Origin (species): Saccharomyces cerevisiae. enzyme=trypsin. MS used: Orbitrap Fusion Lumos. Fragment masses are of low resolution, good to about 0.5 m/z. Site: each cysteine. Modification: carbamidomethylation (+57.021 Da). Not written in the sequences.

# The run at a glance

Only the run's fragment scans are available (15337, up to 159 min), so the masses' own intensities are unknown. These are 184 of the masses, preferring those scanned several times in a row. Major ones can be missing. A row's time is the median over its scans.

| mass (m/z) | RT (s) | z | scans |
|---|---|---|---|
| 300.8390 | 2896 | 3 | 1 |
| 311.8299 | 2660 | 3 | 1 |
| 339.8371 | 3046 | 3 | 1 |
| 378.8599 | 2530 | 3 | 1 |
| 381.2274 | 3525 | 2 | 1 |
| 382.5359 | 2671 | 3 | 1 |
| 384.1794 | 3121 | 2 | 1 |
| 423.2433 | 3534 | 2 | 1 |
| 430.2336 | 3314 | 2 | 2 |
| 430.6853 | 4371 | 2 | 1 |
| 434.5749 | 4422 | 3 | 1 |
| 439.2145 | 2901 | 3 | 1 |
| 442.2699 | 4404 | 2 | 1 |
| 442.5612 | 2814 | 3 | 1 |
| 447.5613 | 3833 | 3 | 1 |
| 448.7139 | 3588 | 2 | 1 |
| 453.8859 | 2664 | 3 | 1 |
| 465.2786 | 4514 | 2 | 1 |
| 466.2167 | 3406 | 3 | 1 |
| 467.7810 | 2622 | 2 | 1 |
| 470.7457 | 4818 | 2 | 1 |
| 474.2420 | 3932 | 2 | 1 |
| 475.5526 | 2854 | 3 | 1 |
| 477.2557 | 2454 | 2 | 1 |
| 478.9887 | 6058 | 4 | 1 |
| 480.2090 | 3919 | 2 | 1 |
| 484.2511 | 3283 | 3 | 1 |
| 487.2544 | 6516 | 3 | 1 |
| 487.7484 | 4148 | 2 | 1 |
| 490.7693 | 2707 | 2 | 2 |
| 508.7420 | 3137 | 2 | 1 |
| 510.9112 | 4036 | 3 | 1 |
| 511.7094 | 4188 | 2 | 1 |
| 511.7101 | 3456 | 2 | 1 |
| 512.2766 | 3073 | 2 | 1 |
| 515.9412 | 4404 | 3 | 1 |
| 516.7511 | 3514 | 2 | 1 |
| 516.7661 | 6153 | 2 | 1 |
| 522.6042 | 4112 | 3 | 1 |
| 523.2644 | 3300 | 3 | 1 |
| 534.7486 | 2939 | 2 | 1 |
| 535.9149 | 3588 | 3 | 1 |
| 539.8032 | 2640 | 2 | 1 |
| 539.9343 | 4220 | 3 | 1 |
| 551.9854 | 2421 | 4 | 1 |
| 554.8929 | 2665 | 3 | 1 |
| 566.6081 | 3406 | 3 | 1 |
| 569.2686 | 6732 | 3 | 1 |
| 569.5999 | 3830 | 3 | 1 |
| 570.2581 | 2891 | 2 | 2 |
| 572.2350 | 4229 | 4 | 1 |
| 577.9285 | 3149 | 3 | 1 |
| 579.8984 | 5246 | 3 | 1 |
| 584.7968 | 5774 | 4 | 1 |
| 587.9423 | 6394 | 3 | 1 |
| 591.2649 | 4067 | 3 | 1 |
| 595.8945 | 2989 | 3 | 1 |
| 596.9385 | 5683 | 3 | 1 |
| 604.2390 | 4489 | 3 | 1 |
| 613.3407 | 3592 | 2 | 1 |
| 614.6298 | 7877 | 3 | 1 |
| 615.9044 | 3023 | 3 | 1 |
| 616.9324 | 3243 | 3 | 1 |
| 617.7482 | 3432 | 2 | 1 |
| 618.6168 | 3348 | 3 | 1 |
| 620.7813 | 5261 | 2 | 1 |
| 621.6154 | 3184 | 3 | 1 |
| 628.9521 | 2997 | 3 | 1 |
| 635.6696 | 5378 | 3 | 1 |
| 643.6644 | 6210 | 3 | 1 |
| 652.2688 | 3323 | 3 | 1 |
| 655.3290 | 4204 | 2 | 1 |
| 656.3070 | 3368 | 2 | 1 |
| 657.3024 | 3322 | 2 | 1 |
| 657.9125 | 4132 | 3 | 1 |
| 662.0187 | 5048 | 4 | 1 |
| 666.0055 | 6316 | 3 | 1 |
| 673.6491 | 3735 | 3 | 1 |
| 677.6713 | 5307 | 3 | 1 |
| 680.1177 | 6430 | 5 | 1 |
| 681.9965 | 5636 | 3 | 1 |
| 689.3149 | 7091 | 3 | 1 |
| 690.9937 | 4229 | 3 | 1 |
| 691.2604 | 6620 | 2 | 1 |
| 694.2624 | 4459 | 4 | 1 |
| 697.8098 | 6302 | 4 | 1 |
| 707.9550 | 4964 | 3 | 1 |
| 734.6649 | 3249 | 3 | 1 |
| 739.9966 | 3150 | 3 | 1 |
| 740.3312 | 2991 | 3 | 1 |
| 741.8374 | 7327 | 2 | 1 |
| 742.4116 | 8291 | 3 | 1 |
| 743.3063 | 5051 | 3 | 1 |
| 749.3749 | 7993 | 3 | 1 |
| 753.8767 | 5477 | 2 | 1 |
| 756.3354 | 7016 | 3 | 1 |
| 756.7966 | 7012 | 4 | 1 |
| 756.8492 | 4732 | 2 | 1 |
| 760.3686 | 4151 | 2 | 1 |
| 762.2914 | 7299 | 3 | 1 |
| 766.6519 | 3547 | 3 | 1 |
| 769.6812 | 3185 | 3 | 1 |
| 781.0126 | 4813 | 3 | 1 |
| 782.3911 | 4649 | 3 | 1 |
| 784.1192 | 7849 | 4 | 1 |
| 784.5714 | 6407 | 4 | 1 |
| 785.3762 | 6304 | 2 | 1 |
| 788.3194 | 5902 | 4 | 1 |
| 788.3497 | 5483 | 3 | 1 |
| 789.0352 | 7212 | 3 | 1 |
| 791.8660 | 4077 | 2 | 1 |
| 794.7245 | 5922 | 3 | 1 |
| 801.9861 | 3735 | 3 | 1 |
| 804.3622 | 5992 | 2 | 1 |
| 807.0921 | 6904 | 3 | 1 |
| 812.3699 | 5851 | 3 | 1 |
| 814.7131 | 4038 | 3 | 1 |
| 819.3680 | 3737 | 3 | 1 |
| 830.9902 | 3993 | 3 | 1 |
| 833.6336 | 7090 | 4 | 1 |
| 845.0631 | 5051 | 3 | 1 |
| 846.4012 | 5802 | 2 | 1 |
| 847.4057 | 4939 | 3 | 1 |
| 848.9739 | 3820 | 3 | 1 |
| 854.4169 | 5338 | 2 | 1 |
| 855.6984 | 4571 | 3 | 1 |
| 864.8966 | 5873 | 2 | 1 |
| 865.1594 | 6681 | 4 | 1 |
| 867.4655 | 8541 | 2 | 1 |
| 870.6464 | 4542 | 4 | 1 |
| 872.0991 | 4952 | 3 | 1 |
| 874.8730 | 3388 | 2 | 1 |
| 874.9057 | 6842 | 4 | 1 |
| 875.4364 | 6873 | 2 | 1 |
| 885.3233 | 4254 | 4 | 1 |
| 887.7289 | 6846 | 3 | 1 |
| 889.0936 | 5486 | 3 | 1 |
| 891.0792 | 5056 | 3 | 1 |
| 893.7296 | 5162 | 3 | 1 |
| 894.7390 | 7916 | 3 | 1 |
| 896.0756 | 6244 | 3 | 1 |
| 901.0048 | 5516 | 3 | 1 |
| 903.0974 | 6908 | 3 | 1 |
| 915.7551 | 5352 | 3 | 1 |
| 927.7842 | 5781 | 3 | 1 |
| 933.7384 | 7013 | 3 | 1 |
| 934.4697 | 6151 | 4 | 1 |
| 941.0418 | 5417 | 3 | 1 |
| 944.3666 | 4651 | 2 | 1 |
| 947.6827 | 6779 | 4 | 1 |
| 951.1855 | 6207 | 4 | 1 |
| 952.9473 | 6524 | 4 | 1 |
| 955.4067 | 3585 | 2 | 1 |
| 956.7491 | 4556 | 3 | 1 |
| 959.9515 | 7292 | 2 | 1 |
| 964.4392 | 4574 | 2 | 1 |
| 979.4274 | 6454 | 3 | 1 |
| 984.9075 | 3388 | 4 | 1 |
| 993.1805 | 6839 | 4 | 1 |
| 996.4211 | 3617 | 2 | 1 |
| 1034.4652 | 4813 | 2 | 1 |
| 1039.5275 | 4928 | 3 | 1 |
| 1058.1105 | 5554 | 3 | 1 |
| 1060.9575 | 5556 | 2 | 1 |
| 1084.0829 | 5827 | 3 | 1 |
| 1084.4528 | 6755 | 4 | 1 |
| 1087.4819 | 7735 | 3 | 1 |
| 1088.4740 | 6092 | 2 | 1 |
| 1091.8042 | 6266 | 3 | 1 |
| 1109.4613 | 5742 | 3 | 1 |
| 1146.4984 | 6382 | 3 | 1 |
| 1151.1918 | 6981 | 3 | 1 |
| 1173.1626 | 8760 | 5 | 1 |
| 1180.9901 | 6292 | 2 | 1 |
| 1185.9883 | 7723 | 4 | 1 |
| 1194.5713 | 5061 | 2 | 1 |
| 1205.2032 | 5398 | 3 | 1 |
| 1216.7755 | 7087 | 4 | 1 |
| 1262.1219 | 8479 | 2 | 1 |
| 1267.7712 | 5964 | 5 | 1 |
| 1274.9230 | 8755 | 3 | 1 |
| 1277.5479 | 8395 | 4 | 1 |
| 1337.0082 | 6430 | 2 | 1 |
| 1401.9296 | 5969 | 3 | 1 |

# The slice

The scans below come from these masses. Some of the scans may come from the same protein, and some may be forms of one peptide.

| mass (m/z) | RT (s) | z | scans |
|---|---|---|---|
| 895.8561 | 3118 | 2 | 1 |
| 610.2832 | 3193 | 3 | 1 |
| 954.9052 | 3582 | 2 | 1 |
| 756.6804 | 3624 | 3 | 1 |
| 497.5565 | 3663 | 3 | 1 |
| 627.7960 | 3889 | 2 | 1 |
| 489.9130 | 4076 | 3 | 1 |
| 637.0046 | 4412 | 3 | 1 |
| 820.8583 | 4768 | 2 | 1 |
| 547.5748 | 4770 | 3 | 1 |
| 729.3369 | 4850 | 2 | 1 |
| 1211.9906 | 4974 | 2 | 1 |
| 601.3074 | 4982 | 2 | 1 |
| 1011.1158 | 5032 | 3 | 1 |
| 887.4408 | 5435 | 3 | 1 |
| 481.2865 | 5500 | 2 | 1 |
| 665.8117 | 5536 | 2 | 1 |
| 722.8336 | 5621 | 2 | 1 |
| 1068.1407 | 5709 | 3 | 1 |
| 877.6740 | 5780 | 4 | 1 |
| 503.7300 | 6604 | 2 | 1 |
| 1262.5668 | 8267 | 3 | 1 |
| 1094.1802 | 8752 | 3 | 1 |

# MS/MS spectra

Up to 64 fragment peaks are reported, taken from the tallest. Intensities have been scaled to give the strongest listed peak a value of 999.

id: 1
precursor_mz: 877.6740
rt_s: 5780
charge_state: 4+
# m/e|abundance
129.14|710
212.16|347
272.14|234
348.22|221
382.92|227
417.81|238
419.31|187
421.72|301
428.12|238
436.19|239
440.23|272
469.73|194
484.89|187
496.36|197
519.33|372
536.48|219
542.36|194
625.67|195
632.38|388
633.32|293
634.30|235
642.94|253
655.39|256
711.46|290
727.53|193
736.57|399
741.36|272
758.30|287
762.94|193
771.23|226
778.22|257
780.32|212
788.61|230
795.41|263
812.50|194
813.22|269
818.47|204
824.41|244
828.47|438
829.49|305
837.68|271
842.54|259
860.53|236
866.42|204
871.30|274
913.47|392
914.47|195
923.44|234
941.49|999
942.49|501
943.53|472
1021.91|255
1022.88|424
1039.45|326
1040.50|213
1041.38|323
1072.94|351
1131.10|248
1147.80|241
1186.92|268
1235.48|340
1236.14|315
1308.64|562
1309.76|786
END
Best match: ASS(ph)ASRTNLAPNNTSTSSLMKPESSLYLGNSNK (0.30); or AS(ph)SASRTNLAPNNTSTSSLMKPESSLYLGNSNK (0.30); or ASSAS(ph)RTNLAPNNTSTSSLMKPESSLYLGNSNK (0.30); or ASSASRT(ph)NLAPNNTSTSSLMKPESSLYLGNSNK (0.05)
Fragment ions (best match): y1-H2O at 129.14, y3 at 348.22, b8^2+ at 428.12, b9^2+ at 484.89, y5 at 519.33, b6-H3PO4 at 542.36, y6 at 632.38, b7 at 741.36, y7 at 795.41, b17^2+ at 871.30, y26^3+ at 923.44, b10-H3PO4 at 941.49, b10-H3PO4 isotope at 942.49, y19^2+ or b30-H3PO4^3+ at 1021.91, b10 at 1039.45, b10 isotope at 1040.50, y20^2+ at 1072.94, y22^2+ at 1186.92, y23^2+ at 1235.48, y12 at 1308.64

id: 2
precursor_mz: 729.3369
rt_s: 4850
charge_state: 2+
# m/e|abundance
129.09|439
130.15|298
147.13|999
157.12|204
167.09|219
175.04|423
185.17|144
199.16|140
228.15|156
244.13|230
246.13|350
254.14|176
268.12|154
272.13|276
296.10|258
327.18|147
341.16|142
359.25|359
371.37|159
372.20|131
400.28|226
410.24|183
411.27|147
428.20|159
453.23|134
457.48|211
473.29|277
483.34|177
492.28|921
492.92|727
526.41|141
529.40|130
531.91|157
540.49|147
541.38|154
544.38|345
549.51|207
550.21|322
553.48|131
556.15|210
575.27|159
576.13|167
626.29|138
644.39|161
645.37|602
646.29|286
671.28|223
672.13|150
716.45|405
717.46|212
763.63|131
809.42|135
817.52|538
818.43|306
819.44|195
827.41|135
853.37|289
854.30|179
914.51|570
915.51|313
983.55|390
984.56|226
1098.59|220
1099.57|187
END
Best match: SSSDS(ph)PTATANLVK (0.90); or SSS(ph)DSPTATANLVK (0.05)
Fragment ions (best match): y1-H2O at 129.09, y1 at 147.13, b2-H2O at 157.12, b2 at 175.04, y2-H2O at 228.15, b3-H2O at 244.13, y2 at 246.13, y3-H2O at 341.16, y3 at 359.25, y4 at 473.29, y10-H3PO4^2+ at 492.28, y5-H2O at 526.41, y10^2+ at 541.38, y5 at 544.38, y6 at 645.37, y6 isotope at 646.29, y7 at 716.45, y7 isotope at 717.46, y8 at 817.52, y8 isotope at 818.43, y9 at 914.51, y9 isotope at 915.51, y10-H3PO4 at 983.55, y10-H3PO4 isotope at 984.56, y11-H3PO4 at 1098.59, y11-H3PO4 isotope at 1099.57

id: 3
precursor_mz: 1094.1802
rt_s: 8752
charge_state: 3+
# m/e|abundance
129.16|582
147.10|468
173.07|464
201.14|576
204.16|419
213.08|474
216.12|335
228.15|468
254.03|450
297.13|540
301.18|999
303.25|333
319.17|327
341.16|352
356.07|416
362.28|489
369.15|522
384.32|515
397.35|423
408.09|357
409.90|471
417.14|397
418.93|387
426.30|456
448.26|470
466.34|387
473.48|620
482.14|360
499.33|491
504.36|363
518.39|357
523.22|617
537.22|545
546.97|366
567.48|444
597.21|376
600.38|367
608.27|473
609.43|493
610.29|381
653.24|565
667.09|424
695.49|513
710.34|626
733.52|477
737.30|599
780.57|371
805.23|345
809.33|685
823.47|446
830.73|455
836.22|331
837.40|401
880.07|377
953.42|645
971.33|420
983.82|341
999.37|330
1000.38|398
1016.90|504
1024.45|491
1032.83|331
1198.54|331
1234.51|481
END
Best match: GALNSLNTPDIASLSISSM(ox)S(ph)DYHVFDFPGK via the M+1 peak (0.25); or GALNSLNTPDIASLSISS(ph)M(ox)SDYHVFDFPGK via the M+1 peak (0.20); or GALNSLNTPDIASLSIS(ph)SM(ox)SDYHVFDFPGK via the M+1 peak (0.15); or GALNSLNTPDIASLS(ph)ISSM(ox)SDYHVFDFPGK via the M+1 peak (0.10)
Fragment ions (best match): b2 or y1-H2O at 129.16, y1 at 147.10, y2 at 204.16, y3 at 301.18, b4 at 356.07, y4 at 448.26, y15^3+ at 609.43, y6 at 710.34, y7 at 809.33

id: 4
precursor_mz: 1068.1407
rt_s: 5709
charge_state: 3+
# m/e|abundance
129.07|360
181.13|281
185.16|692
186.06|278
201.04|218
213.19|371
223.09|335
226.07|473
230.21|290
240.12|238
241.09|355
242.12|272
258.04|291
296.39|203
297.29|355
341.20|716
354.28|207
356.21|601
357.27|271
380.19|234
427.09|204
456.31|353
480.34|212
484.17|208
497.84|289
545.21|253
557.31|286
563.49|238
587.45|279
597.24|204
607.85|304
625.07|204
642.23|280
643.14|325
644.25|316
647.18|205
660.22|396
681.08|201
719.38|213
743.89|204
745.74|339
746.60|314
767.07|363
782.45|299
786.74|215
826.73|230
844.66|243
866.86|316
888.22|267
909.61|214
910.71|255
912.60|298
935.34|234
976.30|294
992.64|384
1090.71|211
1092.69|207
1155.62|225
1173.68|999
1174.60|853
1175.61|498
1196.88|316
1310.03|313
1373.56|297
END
Best match: QEDATDPTTSSTNELS(ph)AAEPTMVTSTHATK via the M+1 peak (0.40); or QEDATDPTTS(ph)STNELSAAEPTMVTSTHATK via the M+1 peak (0.15); or QEDATDPTT(ph)SSTNELSAAEPTMVTSTHATK via the M+1 peak (0.10); or QEDATDPTTSS(ph)TNELSAAEPTMVTSTHATK via the M+1 peak (0.10)
Fragment ions (best match): y1-H2O at 129.07, a2 or y2-H2O at 230.21, b2-H2O at 240.12, b2-NH3 at 241.09, b2 at 258.04, y4 at 456.31, b5 at 545.21, y5 at 557.31, y11^2+ at 587.45, b6-H2O at 642.23, b6 at 660.22, y20^3+ at 719.38, y22^3+ at 782.45, y8 at 844.66, y11-H2O at 1155.62, y11 at 1173.68, y11 isotope at 1174.60, y13 or b26^2+ at 1373.56

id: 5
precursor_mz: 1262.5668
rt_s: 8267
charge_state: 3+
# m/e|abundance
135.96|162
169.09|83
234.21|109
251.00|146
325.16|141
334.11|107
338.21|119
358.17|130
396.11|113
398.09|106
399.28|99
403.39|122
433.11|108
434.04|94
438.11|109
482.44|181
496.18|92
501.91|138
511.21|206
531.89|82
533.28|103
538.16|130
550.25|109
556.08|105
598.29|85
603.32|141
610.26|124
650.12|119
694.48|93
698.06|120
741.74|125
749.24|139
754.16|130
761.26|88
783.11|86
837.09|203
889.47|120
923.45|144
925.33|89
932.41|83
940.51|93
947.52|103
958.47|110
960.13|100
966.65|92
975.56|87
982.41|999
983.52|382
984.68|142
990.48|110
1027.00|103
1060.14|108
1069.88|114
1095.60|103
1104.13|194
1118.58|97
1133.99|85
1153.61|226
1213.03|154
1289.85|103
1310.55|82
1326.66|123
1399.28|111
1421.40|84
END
Best match: YSTDVM(ox)PLEEESSLSNFS(ph)DALDYIPPTHQTSSK via the M+1 peak (0.25); or YSTDVM(ox)PLEEESSLS(ph)NFSDALDYIPPTHQTSSK via the M+1 peak (0.20); or YSTDVM(ox)PLEEESS(ph)LSNFSDALDYIPPTHQTSSK via the M+1 peak (0.20); or YSTDVM(ox)PLEEES(ph)SLSNFSDALDYIPPTHQTSSK via the M+1 peak (0.15)
Fragment ions (best match): Y immonium at 135.96, y2 at 234.21, b2 at 251.00, b3-H2O at 334.11, y5-NH3 at 533.28, a5 at 538.16, y5 at 550.25, y15^2+ at 837.09, b8 at 923.45, y9 at 982.41, y9 isotope at 983.52, y10 at 1095.60, b11 at 1310.55

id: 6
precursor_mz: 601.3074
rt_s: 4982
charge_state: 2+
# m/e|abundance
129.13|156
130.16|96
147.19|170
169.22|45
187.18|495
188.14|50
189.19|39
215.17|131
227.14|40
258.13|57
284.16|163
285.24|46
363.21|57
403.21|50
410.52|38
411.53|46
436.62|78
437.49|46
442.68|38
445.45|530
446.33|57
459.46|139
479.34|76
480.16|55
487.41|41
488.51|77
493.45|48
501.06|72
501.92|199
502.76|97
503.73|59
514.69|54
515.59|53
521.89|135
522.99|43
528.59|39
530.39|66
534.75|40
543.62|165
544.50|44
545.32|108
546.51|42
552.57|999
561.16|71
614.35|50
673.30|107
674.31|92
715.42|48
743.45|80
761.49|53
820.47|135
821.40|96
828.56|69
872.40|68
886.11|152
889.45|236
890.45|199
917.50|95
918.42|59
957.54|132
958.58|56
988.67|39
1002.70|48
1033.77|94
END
Best match: TLS(ph)FQRLEK (0.99)
Fragment ions: y1-H2O at 129.13, y1 at 147.19, a2 at 187.18, b2 at 215.17, y2-H2O at 258.13, b3-H3PO4 at 284.16, y7-H3PO4^2+ at 445.45, b8-H3PO4^2+ at 479.34, y8-H3PO4^2+ at 501.92, y4 at 545.32, y4 isotope at 546.51, p-H3PO4^2+ at 552.57, y5 at 673.30, b6-H3PO4 at 715.42, y6 at 820.47, b7-H3PO4 at 828.56, y7-H3PO4 at 889.45, b8-H3PO4 at 957.54, b8-H3PO4 isotope at 958.58, y8-H3PO4 at 1002.70

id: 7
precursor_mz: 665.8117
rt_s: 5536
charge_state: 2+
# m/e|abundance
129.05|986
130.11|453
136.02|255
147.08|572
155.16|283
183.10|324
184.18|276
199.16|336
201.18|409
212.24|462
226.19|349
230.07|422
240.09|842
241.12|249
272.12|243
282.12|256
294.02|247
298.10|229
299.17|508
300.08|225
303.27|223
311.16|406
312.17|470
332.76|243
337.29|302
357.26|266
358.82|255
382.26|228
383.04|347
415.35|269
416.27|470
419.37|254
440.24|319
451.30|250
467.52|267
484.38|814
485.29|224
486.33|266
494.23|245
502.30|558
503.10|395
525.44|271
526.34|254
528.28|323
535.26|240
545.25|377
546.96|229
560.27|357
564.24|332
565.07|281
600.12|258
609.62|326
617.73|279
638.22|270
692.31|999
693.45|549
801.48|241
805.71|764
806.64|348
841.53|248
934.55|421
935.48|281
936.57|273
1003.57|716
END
Best match: NDS(ph)ELFELRK (0.99)
Fragment ions: y1-H2O at 129.05, y1 at 147.08, b2 at 230.07, b3-H3PO4 at 299.17, y2 at 303.27, y3 at 416.27, y8-H3PO4^2+ at 502.30, y4 at 545.25, y5 at 692.31, y5 isotope at 693.45, y7 at 934.55, y7 isotope at 935.48, y8-H3PO4 at 1003.57

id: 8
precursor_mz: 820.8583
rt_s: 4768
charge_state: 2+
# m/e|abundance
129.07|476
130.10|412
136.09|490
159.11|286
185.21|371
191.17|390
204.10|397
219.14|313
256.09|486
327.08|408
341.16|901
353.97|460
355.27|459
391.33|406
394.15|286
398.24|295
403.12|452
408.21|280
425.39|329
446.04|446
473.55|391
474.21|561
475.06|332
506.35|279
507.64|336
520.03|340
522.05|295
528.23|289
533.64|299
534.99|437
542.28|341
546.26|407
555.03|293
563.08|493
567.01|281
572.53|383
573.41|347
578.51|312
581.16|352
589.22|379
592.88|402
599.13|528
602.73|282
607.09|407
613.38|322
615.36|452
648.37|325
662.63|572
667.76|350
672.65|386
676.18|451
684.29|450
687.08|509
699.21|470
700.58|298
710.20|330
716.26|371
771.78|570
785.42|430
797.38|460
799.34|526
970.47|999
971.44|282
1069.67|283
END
Best match: FAS(ph)DAVGNDTLEHGK (0.99)
Fragment ions: y1-H2O at 129.07, a2 at 191.17, y2 at 204.10, b2 at 219.14, y3 at 341.16, b4-H3PO4 at 403.12, b5-H3PO4 at 474.21, b5-NH3 at 555.03, y6 at 684.29, p-H3PO4^2+ at 771.78, y7 at 799.34, y9 at 970.47, y9 isotope at 971.44, y10 at 1069.67

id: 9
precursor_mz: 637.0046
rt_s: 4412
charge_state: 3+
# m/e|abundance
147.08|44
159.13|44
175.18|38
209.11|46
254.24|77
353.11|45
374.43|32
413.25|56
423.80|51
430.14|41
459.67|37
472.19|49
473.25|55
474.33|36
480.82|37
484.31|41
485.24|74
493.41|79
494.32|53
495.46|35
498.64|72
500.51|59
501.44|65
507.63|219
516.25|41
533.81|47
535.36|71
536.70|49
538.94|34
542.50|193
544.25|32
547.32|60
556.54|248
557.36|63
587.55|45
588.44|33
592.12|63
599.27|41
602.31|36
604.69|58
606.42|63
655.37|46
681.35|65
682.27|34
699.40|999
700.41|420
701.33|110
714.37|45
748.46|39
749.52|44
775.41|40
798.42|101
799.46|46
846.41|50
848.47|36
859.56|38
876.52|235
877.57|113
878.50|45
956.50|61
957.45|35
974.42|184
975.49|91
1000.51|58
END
Best match: RPVS(ph)IAAAQHVPTAPASR (0.99)
Fragment ions: y1 at 175.18, b2 at 254.24, y4 at 430.14, y5 at 501.44, b10-H3PO4^2+ at 507.63, b5-H3PO4 at 535.36, b10^2+ at 556.54, y6 at 602.31, b6-H3PO4 at 606.42, y7-H2O at 681.35, y7-H2O isotope at 682.27, y7 at 699.40, y7 isotope at 700.41, b8-H3PO4 at 748.46, y8 at 798.42, y8 isotope at 799.46, b8 at 846.41, b9-H3PO4 at 876.52, b9-H3PO4 isotope at 877.57, b9 at 974.42, b9 isotope at 975.49

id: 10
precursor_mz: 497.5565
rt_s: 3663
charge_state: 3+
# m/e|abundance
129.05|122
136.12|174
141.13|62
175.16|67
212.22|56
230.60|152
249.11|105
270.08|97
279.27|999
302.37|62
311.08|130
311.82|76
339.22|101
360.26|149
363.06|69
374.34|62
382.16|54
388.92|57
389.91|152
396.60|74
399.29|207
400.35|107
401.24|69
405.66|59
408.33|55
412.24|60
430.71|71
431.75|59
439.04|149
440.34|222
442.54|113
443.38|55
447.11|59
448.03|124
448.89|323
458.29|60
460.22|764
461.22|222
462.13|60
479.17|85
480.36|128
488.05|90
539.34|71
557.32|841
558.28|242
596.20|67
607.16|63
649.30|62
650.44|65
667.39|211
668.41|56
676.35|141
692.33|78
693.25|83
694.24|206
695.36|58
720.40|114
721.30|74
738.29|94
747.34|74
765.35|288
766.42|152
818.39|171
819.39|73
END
Best match: RLSTS(ph)S(ph)AAPPTSR (0.35); or RLS(ph)TS(ph)SAAPPTSR (0.25); or RLS(ph)TSS(ph)AAPPTSR (0.20); or RLST(ph)S(ph)SAAPPTSR (0.10)
Fragment ions (best match): a1 at 129.05, y1 at 175.16, y4^2+ at 230.60, b2 at 270.08, y5^2+ at 279.27, b3-H2O at 339.22, y3 at 363.06, b6^2+ at 396.60, b4-H2O at 440.34, b4 at 458.29, y4 at 460.22, y4 isotope at 461.22, y5-H2O at 539.34, y5 at 557.32, y5 isotope at 558.28, b6-H3PO4 at 694.24, b6-H3PO4 isotope at 695.36, b7-H3PO4 at 765.35, b7-H3PO4 isotope at 766.42

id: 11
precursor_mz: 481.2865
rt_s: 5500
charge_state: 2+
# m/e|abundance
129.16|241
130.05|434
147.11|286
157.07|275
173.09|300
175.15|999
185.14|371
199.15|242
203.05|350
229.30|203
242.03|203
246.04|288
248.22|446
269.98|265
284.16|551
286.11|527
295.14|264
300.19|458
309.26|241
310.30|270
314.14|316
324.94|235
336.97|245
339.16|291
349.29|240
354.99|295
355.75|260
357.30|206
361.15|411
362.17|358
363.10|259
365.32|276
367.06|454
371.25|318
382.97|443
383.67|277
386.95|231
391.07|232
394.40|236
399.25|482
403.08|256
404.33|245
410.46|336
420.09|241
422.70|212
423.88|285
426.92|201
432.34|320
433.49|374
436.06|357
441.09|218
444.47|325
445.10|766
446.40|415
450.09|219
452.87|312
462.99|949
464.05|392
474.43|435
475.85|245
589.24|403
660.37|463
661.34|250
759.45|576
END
Best match: TTVADILTK (0.99)
Fragment ions: y1-H2O at 129.16, y1 at 147.11, a2 at 175.15, b2-H2O at 185.14, b2 at 203.05, y2 at 248.22, b3-H2O at 284.16, y5^2+ at 295.14, y3 at 361.15, y4 at 474.43, y5 at 589.24, y6 at 660.37, y6 isotope at 661.34, y7 at 759.45

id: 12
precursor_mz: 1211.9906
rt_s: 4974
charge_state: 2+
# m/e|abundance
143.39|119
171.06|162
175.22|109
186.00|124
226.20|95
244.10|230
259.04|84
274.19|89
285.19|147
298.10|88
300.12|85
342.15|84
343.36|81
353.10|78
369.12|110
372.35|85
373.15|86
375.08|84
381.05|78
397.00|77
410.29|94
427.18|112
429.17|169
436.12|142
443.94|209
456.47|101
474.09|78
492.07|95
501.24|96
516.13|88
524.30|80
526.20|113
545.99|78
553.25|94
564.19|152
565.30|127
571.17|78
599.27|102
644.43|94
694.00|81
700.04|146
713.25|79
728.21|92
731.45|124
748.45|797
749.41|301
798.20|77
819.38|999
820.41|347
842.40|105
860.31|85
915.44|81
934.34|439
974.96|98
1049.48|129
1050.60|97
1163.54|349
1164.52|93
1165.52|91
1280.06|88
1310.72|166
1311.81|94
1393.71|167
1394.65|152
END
Best match: VANEETDTAT(ph)FNDDAPSGATCR via the M+1 peak (0.80); or VANEETDT(ph)ATFNDDAPSGATCR via the M+1 peak (0.15)
Fragment ions (best match): b2 at 171.06, y1 at 175.22, b3 at 285.19, b4-NH3 at 397.00, y3 at 436.12, b5-NH3 at 526.20, y5 at 564.19, b6 at 644.43, a7 or y7-NH3 at 731.45, y7 at 748.45, y7 isotope at 749.41, y8 at 819.38, y8 isotope at 820.41, b8-H2O at 842.40, b8 at 860.31, y9 at 934.34, y10 at 1049.48, y10 isotope at 1050.60, y11 at 1163.54, y11 isotope at 1164.52, y12 at 1310.72, y12 isotope at 1311.81, y13-H3PO4 at 1393.71, y13-H3PO4 isotope at 1394.65

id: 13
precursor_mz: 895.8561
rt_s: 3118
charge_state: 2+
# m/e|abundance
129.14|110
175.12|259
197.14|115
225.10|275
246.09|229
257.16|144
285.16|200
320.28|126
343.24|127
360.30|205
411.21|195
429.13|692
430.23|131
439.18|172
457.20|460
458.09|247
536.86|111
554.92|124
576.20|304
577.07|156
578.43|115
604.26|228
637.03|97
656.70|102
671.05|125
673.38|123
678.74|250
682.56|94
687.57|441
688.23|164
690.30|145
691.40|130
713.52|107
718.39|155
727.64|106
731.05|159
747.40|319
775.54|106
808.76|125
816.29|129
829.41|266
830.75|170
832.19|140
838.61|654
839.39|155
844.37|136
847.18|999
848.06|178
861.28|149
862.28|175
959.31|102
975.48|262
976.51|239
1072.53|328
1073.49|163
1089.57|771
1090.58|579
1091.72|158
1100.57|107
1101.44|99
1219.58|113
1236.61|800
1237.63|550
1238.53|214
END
Best match: S(ph)YSHFNNNGSNENAR (0.60); or SYS(ph)HFNNNGSNENAR (0.40)
Fragment ions (best match): y1 at 175.12, y2 at 246.09, b3-H3PO4 at 320.28, y3-NH3 at 343.24, y3 at 360.30, b4-H3PO4 at 457.20, b5-H3PO4 at 604.26, y6-NH3 at 673.38, y12^2+ at 687.57, y6 at 690.30, b6-H3PO4 at 718.39, y13^2+ at 731.05, y7 at 747.40, b6 at 816.29, y8-NH3 at 844.37, p-H3PO4^2+ at 847.18, y9 at 975.48, y10-NH3 at 1072.53, y10-NH3 isotope at 1073.49, y10 at 1089.57, y10 isotope at 1090.58, y11-NH3 at 1219.58, y11 at 1236.61, y11 isotope at 1237.63

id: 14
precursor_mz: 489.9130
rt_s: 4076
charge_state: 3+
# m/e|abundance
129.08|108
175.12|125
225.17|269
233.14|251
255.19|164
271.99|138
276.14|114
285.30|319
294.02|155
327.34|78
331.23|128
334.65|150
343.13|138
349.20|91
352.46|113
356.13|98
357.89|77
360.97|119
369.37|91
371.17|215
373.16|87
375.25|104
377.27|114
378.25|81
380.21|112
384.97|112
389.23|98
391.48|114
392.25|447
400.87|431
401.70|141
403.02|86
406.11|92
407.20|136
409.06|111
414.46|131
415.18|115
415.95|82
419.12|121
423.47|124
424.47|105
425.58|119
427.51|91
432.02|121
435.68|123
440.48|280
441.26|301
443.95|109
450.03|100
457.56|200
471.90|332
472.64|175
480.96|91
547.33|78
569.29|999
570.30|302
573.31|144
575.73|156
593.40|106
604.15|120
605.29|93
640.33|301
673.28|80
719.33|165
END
Best match: SHS(ph)LVSHAPSIPR (0.70); or SHSLVS(ph)HAPSIPR (0.25)
Fragment ions (best match): y1 at 175.12, b2 at 225.17, y2 at 271.99, y5^2+ at 285.30, y7^2+ at 389.23, b3 at 392.25, b4-H3PO4 at 407.20, b8-H2O^2+ at 441.26, p-H3PO4^3+ at 457.56, y4 at 471.90, y5 at 569.29, y5 isotope at 570.30, b5 at 604.15, y6 at 640.33, b6-H2O at 673.28

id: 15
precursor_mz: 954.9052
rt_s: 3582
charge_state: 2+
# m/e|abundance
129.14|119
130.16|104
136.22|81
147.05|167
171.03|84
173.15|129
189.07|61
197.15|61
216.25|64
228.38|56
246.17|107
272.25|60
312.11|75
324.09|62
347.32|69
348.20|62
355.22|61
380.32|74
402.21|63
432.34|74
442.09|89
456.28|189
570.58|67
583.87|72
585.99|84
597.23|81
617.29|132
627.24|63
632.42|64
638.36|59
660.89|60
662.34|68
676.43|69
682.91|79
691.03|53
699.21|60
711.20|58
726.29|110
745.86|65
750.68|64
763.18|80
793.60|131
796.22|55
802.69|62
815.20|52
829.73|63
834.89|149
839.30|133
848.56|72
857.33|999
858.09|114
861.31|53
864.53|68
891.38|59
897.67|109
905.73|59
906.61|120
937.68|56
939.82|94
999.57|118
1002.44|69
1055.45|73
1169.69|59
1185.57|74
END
Best match: STAGNNNDS(ph)RANS(ph)ITVK (0.35); or S(ph)TAGNNNDSRANS(ph)ITVK (0.30); or ST(ph)AGNNNDSRANS(ph)ITVK (0.15); or S(ph)TAGNNNDS(ph)RANSITVK (0.05)
Fragment ions (best match): y1-H2O at 129.14, y1 at 147.05, b2-H2O at 171.03, b2 at 189.07, y2 at 246.17, y3 at 347.32, y5 at 627.24, b13-H3PO4^2+ at 676.43, y11^2+ at 682.91, b10-H3PO4 at 999.57

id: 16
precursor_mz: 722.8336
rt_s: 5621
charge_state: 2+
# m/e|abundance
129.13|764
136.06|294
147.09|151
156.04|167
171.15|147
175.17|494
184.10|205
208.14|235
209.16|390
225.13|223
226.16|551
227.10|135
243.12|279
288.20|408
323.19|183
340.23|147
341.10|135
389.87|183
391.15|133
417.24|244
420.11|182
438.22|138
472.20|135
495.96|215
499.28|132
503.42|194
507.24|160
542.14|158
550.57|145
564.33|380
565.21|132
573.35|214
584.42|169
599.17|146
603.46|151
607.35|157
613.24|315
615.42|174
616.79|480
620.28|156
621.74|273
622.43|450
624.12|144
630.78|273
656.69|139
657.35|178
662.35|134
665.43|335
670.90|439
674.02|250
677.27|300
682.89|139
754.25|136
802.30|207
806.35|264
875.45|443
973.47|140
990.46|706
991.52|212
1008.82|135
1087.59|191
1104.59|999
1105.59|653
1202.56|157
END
Best match: NKNDS(ph)ELFELR (0.99)
Fragment ions: y1 at 175.17, b2-H2O at 225.13, b2-NH3 at 226.16, b2 at 243.12, y2 at 288.20, b3-NH3 at 340.23, y3 at 417.24, y7-H3PO4^2+ at 438.22, b4 at 472.20, y8-H3PO4^2+ at 495.96, y4 at 564.33, y4 isotope at 565.21, y10-H3PO4^2+ at 616.79, p-H3PO4^2+ at 674.02, y5 at 677.27, y6 at 806.35, y7-H3PO4 at 875.45, y7 at 973.47, y8-H3PO4 at 990.46, y8-H3PO4 isotope at 991.52, y9-H3PO4 at 1104.59, y9-H3PO4 isotope at 1105.59, y9 at 1202.56

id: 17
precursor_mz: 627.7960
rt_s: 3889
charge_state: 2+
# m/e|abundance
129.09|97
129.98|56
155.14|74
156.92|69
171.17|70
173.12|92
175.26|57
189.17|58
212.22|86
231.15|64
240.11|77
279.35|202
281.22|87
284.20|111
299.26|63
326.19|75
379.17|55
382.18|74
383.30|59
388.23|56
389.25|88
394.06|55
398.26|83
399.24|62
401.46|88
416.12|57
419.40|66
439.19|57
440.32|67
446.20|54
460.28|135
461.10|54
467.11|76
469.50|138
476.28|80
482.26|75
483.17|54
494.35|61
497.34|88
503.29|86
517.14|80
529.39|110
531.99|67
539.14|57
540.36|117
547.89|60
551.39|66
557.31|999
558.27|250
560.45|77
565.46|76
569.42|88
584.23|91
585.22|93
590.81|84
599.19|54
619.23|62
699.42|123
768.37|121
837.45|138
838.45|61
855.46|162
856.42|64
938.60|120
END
Best match: LSTSS(ph)AAPPTSR (0.75); or LS(ph)TSSAAPPTSR (0.15)
Fragment ions (best match): a2 at 173.12, y1 at 175.26, b3-H2O at 284.20, b4 at 389.25, y4 at 460.28, y4 isotope at 461.10, b6-H3PO4 at 529.39, y5-NH3 at 540.36, y5 at 557.31, y5 isotope at 558.27, y7 at 699.42, y8-H3PO4 at 768.37, y9-H3PO4 at 855.46, y9-H3PO4 isotope at 856.42

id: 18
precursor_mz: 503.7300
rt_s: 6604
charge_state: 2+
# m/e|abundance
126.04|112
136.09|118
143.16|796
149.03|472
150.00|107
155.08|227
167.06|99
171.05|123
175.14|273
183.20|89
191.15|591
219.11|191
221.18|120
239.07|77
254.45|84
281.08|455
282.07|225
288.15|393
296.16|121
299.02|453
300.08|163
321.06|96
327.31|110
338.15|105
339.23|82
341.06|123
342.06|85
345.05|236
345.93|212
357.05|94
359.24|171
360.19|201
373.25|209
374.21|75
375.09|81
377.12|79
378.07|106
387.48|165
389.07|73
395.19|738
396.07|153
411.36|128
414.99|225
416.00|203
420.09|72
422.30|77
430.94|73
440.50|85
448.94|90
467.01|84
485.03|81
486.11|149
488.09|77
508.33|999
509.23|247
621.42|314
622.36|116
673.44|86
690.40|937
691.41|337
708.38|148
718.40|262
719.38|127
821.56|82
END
Best match: SMS(ph)LLGYR (0.70); or S(ph)MSLLGYR (0.25)
Fragment ions (best match): Y immonium at 136.09, y1 at 175.14, a2 at 191.15, b2 at 219.11, b3-H3PO4 at 288.15, y2 at 338.15, y3-H2O at 377.12, y3 at 395.19, y3 isotope at 396.07, y4 at 508.33, y4 isotope at 509.23, y5 at 621.42, y5 isotope at 622.36, y6-H3PO4 at 690.40, y6-H3PO4 isotope at 691.41, y7-H3PO4 at 821.56

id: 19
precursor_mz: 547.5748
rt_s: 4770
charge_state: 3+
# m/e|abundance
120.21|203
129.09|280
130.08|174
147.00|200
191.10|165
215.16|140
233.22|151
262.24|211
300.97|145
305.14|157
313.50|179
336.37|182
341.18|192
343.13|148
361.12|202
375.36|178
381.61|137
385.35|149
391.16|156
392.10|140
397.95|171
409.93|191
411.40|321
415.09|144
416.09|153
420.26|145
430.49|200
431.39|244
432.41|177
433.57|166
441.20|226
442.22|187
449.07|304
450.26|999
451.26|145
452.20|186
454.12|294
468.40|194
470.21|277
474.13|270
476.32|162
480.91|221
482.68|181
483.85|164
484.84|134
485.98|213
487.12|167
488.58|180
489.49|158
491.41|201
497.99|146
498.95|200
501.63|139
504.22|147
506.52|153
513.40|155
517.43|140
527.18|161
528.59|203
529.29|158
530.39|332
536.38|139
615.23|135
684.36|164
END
Best match: FAS(ph)DAVGNDTLEHGK (0.90); or FASDAVGNDT(ph)LEHGK (0.05)
Fragment ions (best match): y1 at 147.00, a2 at 191.10, y3 at 341.18, y4 at 470.21, b10-H3PO4^2+ at 480.91, y9^2+ at 485.98, y6 at 684.36

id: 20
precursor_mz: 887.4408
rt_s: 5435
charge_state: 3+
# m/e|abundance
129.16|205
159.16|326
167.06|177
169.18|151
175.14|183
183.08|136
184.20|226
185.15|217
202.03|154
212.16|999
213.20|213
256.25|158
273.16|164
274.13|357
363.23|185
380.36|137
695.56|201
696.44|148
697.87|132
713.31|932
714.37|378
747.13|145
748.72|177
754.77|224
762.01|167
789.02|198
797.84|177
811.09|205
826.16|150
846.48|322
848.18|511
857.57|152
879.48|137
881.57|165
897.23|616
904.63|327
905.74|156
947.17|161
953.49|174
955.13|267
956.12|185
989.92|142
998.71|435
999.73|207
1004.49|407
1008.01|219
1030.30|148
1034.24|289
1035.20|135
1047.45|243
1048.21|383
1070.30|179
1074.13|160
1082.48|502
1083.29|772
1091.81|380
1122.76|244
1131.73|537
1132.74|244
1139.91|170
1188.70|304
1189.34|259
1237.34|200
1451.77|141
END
Best match: SVPNPASTLTASQSNARPS(ph)PPTAATR via the M+1 peak (0.80); or SVPNPASTLTASQSNARPSPPT(ph)AATR via the M+1 peak (0.05); or SVPNPASTLTASQS(ph)NARPSPPTAATR via the M+1 peak (0.05)
Fragment ions (best match): a2 at 159.16, b2-H2O at 169.18, y1 at 175.14, a3 at 256.25, y7 at 713.31, y7 isotope at 714.37, y22^3+ or b16-H2O^2+ at 754.77, y15-H3PO4^2+ at 762.01, y15^2+ at 811.09, y16^2+ at 846.48, y17-H3PO4^2+ at 848.18, y9-H3PO4 at 879.48, y17^2+ at 897.23, y18-H3PO4^2+ at 904.63, y18^2+ at 953.49, y19-H3PO4^2+ at 955.13, y20-H3PO4^2+ at 998.71, y21-H3PO4^2+ at 1034.24, y20^2+ at 1047.45, y21-H2O^2+ at 1074.13, y21^2+ at 1083.29, y22-H2O^2+ at 1122.76, y22^2+ at 1131.73, y23-H3PO4^2+ at 1139.91, y23^2+ at 1188.70, y24^2+ at 1237.34

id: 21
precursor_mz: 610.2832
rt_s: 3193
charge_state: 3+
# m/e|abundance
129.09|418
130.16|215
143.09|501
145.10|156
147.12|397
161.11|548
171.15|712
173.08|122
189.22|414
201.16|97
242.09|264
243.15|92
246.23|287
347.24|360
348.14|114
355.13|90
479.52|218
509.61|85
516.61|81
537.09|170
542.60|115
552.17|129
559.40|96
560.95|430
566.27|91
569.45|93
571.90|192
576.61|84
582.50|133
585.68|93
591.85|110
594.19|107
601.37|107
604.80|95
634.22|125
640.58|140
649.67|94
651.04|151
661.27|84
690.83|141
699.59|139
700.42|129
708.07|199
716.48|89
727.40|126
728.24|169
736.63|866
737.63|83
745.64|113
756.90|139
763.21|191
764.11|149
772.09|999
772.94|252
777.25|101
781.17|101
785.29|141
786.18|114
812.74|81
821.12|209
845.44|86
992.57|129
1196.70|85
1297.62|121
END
Best match: STAGNNNDS(ph)RANSITVK (0.50); or STAGNNNDSRANS(ph)ITVK (0.45)
Fragment ions (best match): y1-H2O at 129.09, y1 at 147.12, a2 at 161.11, b2-H2O at 171.15, b2 at 189.22, b3-H2O at 242.09, y2 at 246.23, y3 at 347.24, y9-H3PO4^2+ at 479.52, y10-H3PO4^2+ at 537.09, y10^2+ at 585.68, y12-H3PO4^2+ at 651.04, y6 at 661.27, y13-H3PO4^2+ at 708.07, y14-H3PO4^2+ at 736.63, y13^2+ at 756.90, y15-H3PO4^2+ at 772.09, y14^2+ at 785.29, y15^2+ at 821.12

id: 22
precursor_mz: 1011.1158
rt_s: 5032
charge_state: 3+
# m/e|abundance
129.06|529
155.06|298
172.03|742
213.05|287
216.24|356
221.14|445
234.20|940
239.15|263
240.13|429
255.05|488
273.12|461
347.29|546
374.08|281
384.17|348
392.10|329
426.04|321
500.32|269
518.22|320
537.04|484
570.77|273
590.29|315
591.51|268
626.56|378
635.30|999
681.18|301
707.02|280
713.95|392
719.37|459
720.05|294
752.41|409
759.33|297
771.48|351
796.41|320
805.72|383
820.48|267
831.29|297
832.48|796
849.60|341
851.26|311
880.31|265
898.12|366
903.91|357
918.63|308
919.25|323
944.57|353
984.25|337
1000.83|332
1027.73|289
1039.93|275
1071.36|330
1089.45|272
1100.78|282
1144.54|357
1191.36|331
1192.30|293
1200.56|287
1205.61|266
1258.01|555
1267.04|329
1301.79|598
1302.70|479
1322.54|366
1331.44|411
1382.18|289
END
Best match: GNTFDEES(ph)GQAQKEEPDEKIEQDISK (0.90); or GNT(ph)FDEESGQAQKEEPDEKIEQDISK (0.05)
Fragment ions (best match): b2-NH3 at 155.06, b2 at 172.03, y2 at 234.20, b3 at 273.12, y3 at 347.29, b5-NH3 at 518.22, y5 at 590.29, y6 at 719.37, b14-H3PO4^2+ at 752.41, y7 at 832.48, y18-H2O^2+ or b18-H2O^2+ at 1027.73, y9 at 1089.45, b19^2+ at 1100.78, y21-H3PO4^2+ at 1200.56, y11 at 1301.79, y11 isotope at 1302.70

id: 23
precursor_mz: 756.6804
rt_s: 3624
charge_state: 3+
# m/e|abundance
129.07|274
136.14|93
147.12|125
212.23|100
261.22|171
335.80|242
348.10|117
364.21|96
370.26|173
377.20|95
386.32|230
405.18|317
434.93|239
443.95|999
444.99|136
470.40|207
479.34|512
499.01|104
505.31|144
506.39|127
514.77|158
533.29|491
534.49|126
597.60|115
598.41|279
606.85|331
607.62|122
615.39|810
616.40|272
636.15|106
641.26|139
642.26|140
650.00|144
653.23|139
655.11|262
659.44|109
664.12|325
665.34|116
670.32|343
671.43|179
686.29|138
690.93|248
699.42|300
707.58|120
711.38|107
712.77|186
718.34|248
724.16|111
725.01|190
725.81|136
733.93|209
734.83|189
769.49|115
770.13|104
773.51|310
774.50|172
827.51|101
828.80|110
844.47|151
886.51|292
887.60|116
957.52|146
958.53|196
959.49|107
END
Best match: RNVYHTDAAS(ph)DNASAPLGSNK (0.95)
Fragment ions: a1 or y1-H2O at 129.07, Y immonium at 136.14, y1 at 147.12, y2 at 261.22, b5^2+ at 335.80, y3 at 348.10, b3 at 370.26, b6^2+ at 386.32, y4 at 405.18, b7^2+ at 443.95, b8^2+ at 479.34, a4 at 505.31, b9^2+ at 514.77, b4 at 533.29, b11-H3PO4^2+ at 606.85, y6 at 615.39, y6 isotope at 616.40, b12-H3PO4^2+ at 664.12, b5 at 670.32, b5 isotope at 671.43, y7 at 686.29, b13-H3PO4^2+ at 699.42, b12^2+ at 712.77, p-H3PO4^3+ at 724.16, y8 at 773.51, y8 isotope at 774.50, y9 at 844.47, b7 at 886.51, b7 isotope at 887.60, b8 at 957.52, y10 at 958.53, y10 isotope at 959.49

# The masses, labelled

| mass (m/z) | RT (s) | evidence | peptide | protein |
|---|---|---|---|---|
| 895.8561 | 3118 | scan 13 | S(ph)YSHFNNNGSNENAR (site uncertain) | FLC2 |
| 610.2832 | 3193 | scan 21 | STAGNNNDS(ph)RANSITVK (site uncertain) | MSC3 |
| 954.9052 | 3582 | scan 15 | STAGNNNDS(ph)RANS(ph)ITVK (site uncertain) | MSC3 |
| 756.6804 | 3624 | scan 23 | RNVYHTDAAS(ph)DNASAPLGSNK | MSC3 |
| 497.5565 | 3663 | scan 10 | RLSTS(ph)S(ph)AAPPTSR (site uncertain) | MSC3 |
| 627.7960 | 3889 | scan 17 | LSTSS(ph)AAPPTSR (site uncertain) | MSC3 |
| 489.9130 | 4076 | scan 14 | SHS(ph)LVSHAPSIPR (site uncertain) | MSC3 |
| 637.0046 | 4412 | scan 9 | RPVS(ph)IAAAQHVPTAPASR | MYO5 |
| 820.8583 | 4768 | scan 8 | FAS(ph)DAVGNDTLEHGK | GDH2 |
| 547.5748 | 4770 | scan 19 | FAS(ph)DAVGNDTLEHGK (site uncertain) | GDH2 |
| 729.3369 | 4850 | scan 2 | SSSDS(ph)PTATANLVK (site uncertain) | MSC3 |
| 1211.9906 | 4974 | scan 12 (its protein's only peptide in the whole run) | VANEETDTAT(ph)FNDDAPSGATCR via the M+1 peak (site uncertain) | SSM4 (rests on one peptide) |
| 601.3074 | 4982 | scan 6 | TLS(ph)FQRLEK | GDH2 |
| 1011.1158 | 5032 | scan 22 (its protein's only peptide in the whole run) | GNTFDEES(ph)GQAQKEEPDEKIEQDISK (site uncertain) | YDR090C (rests on one peptide) |
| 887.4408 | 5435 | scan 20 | SVPNPASTLTASQSNARPS(ph)PPTAATR via the M+1 peak (site uncertain) | MYO5 |
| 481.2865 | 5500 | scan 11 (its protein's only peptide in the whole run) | TTVADILTK | DAL7 (rests on one peptide) |
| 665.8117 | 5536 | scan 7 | NDS(ph)ELFELRK | FLC2 |
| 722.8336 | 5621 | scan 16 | NKNDS(ph)ELFELR | FLC2 |
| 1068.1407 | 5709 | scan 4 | QEDATDPTTSSTNELS(ph)AAEPTMVTSTHATK via the M+1 peak (only a guess) | MSC3, if the peptide is right |
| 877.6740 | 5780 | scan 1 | ASS(ph)ASRTNLAPNNTSTSSLMKPESSLYLGNSNK (site uncertain) | FLC2 |
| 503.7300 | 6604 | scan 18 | SMS(ph)LLGYR (site uncertain) | MYO5 (or a close relative) |
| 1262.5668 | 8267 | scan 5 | YSTDVM(ox)PLEEESSLSNFS(ph)DALDYIPPTHQTSSK via the M+1 peak (only a guess) | MSC3, if the peptide is right |
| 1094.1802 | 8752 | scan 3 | GALNSLNTPDIASLSISSM(ox)S(ph)DYHVFDFPGK via the M+1 peak (only a guess) | GDH2, if the peptide is right |

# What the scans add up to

- Scans 1, 7, 13 and 16: 4 peptides of Flavin carrier protein 2 (FLC2, P39719). These scans cover residues 639-650 and 730-777 of its 783 residues.
- Scans 2, 10, 14, 15, 17, 21 and 23: 6 peptides of Meiotic sister-chromatid recombination protein 3 (MSC3, Q05812). These scans cover residues 55-67, 78-90, 143-159, 354-374 and 388-401 of its 728 residues. Scans 4 and 5 may belong here too.
- Scans 6, 8 and 19: 2 peptides of NAD-specific glutamate dehydrogenase (GDH2, P33327). These scans cover residues 148-162 and 480-488 of its 1092 residues. Scan 3 may belong here too.
- Scans 9, 18 and 20: 3 peptides of Myosin-5 (MYO5, Q04439). These scans cover residues 775-782, 989-1006 and 1027-1052 of its 1219 residues. 1 of the peptides could also come from a close relative.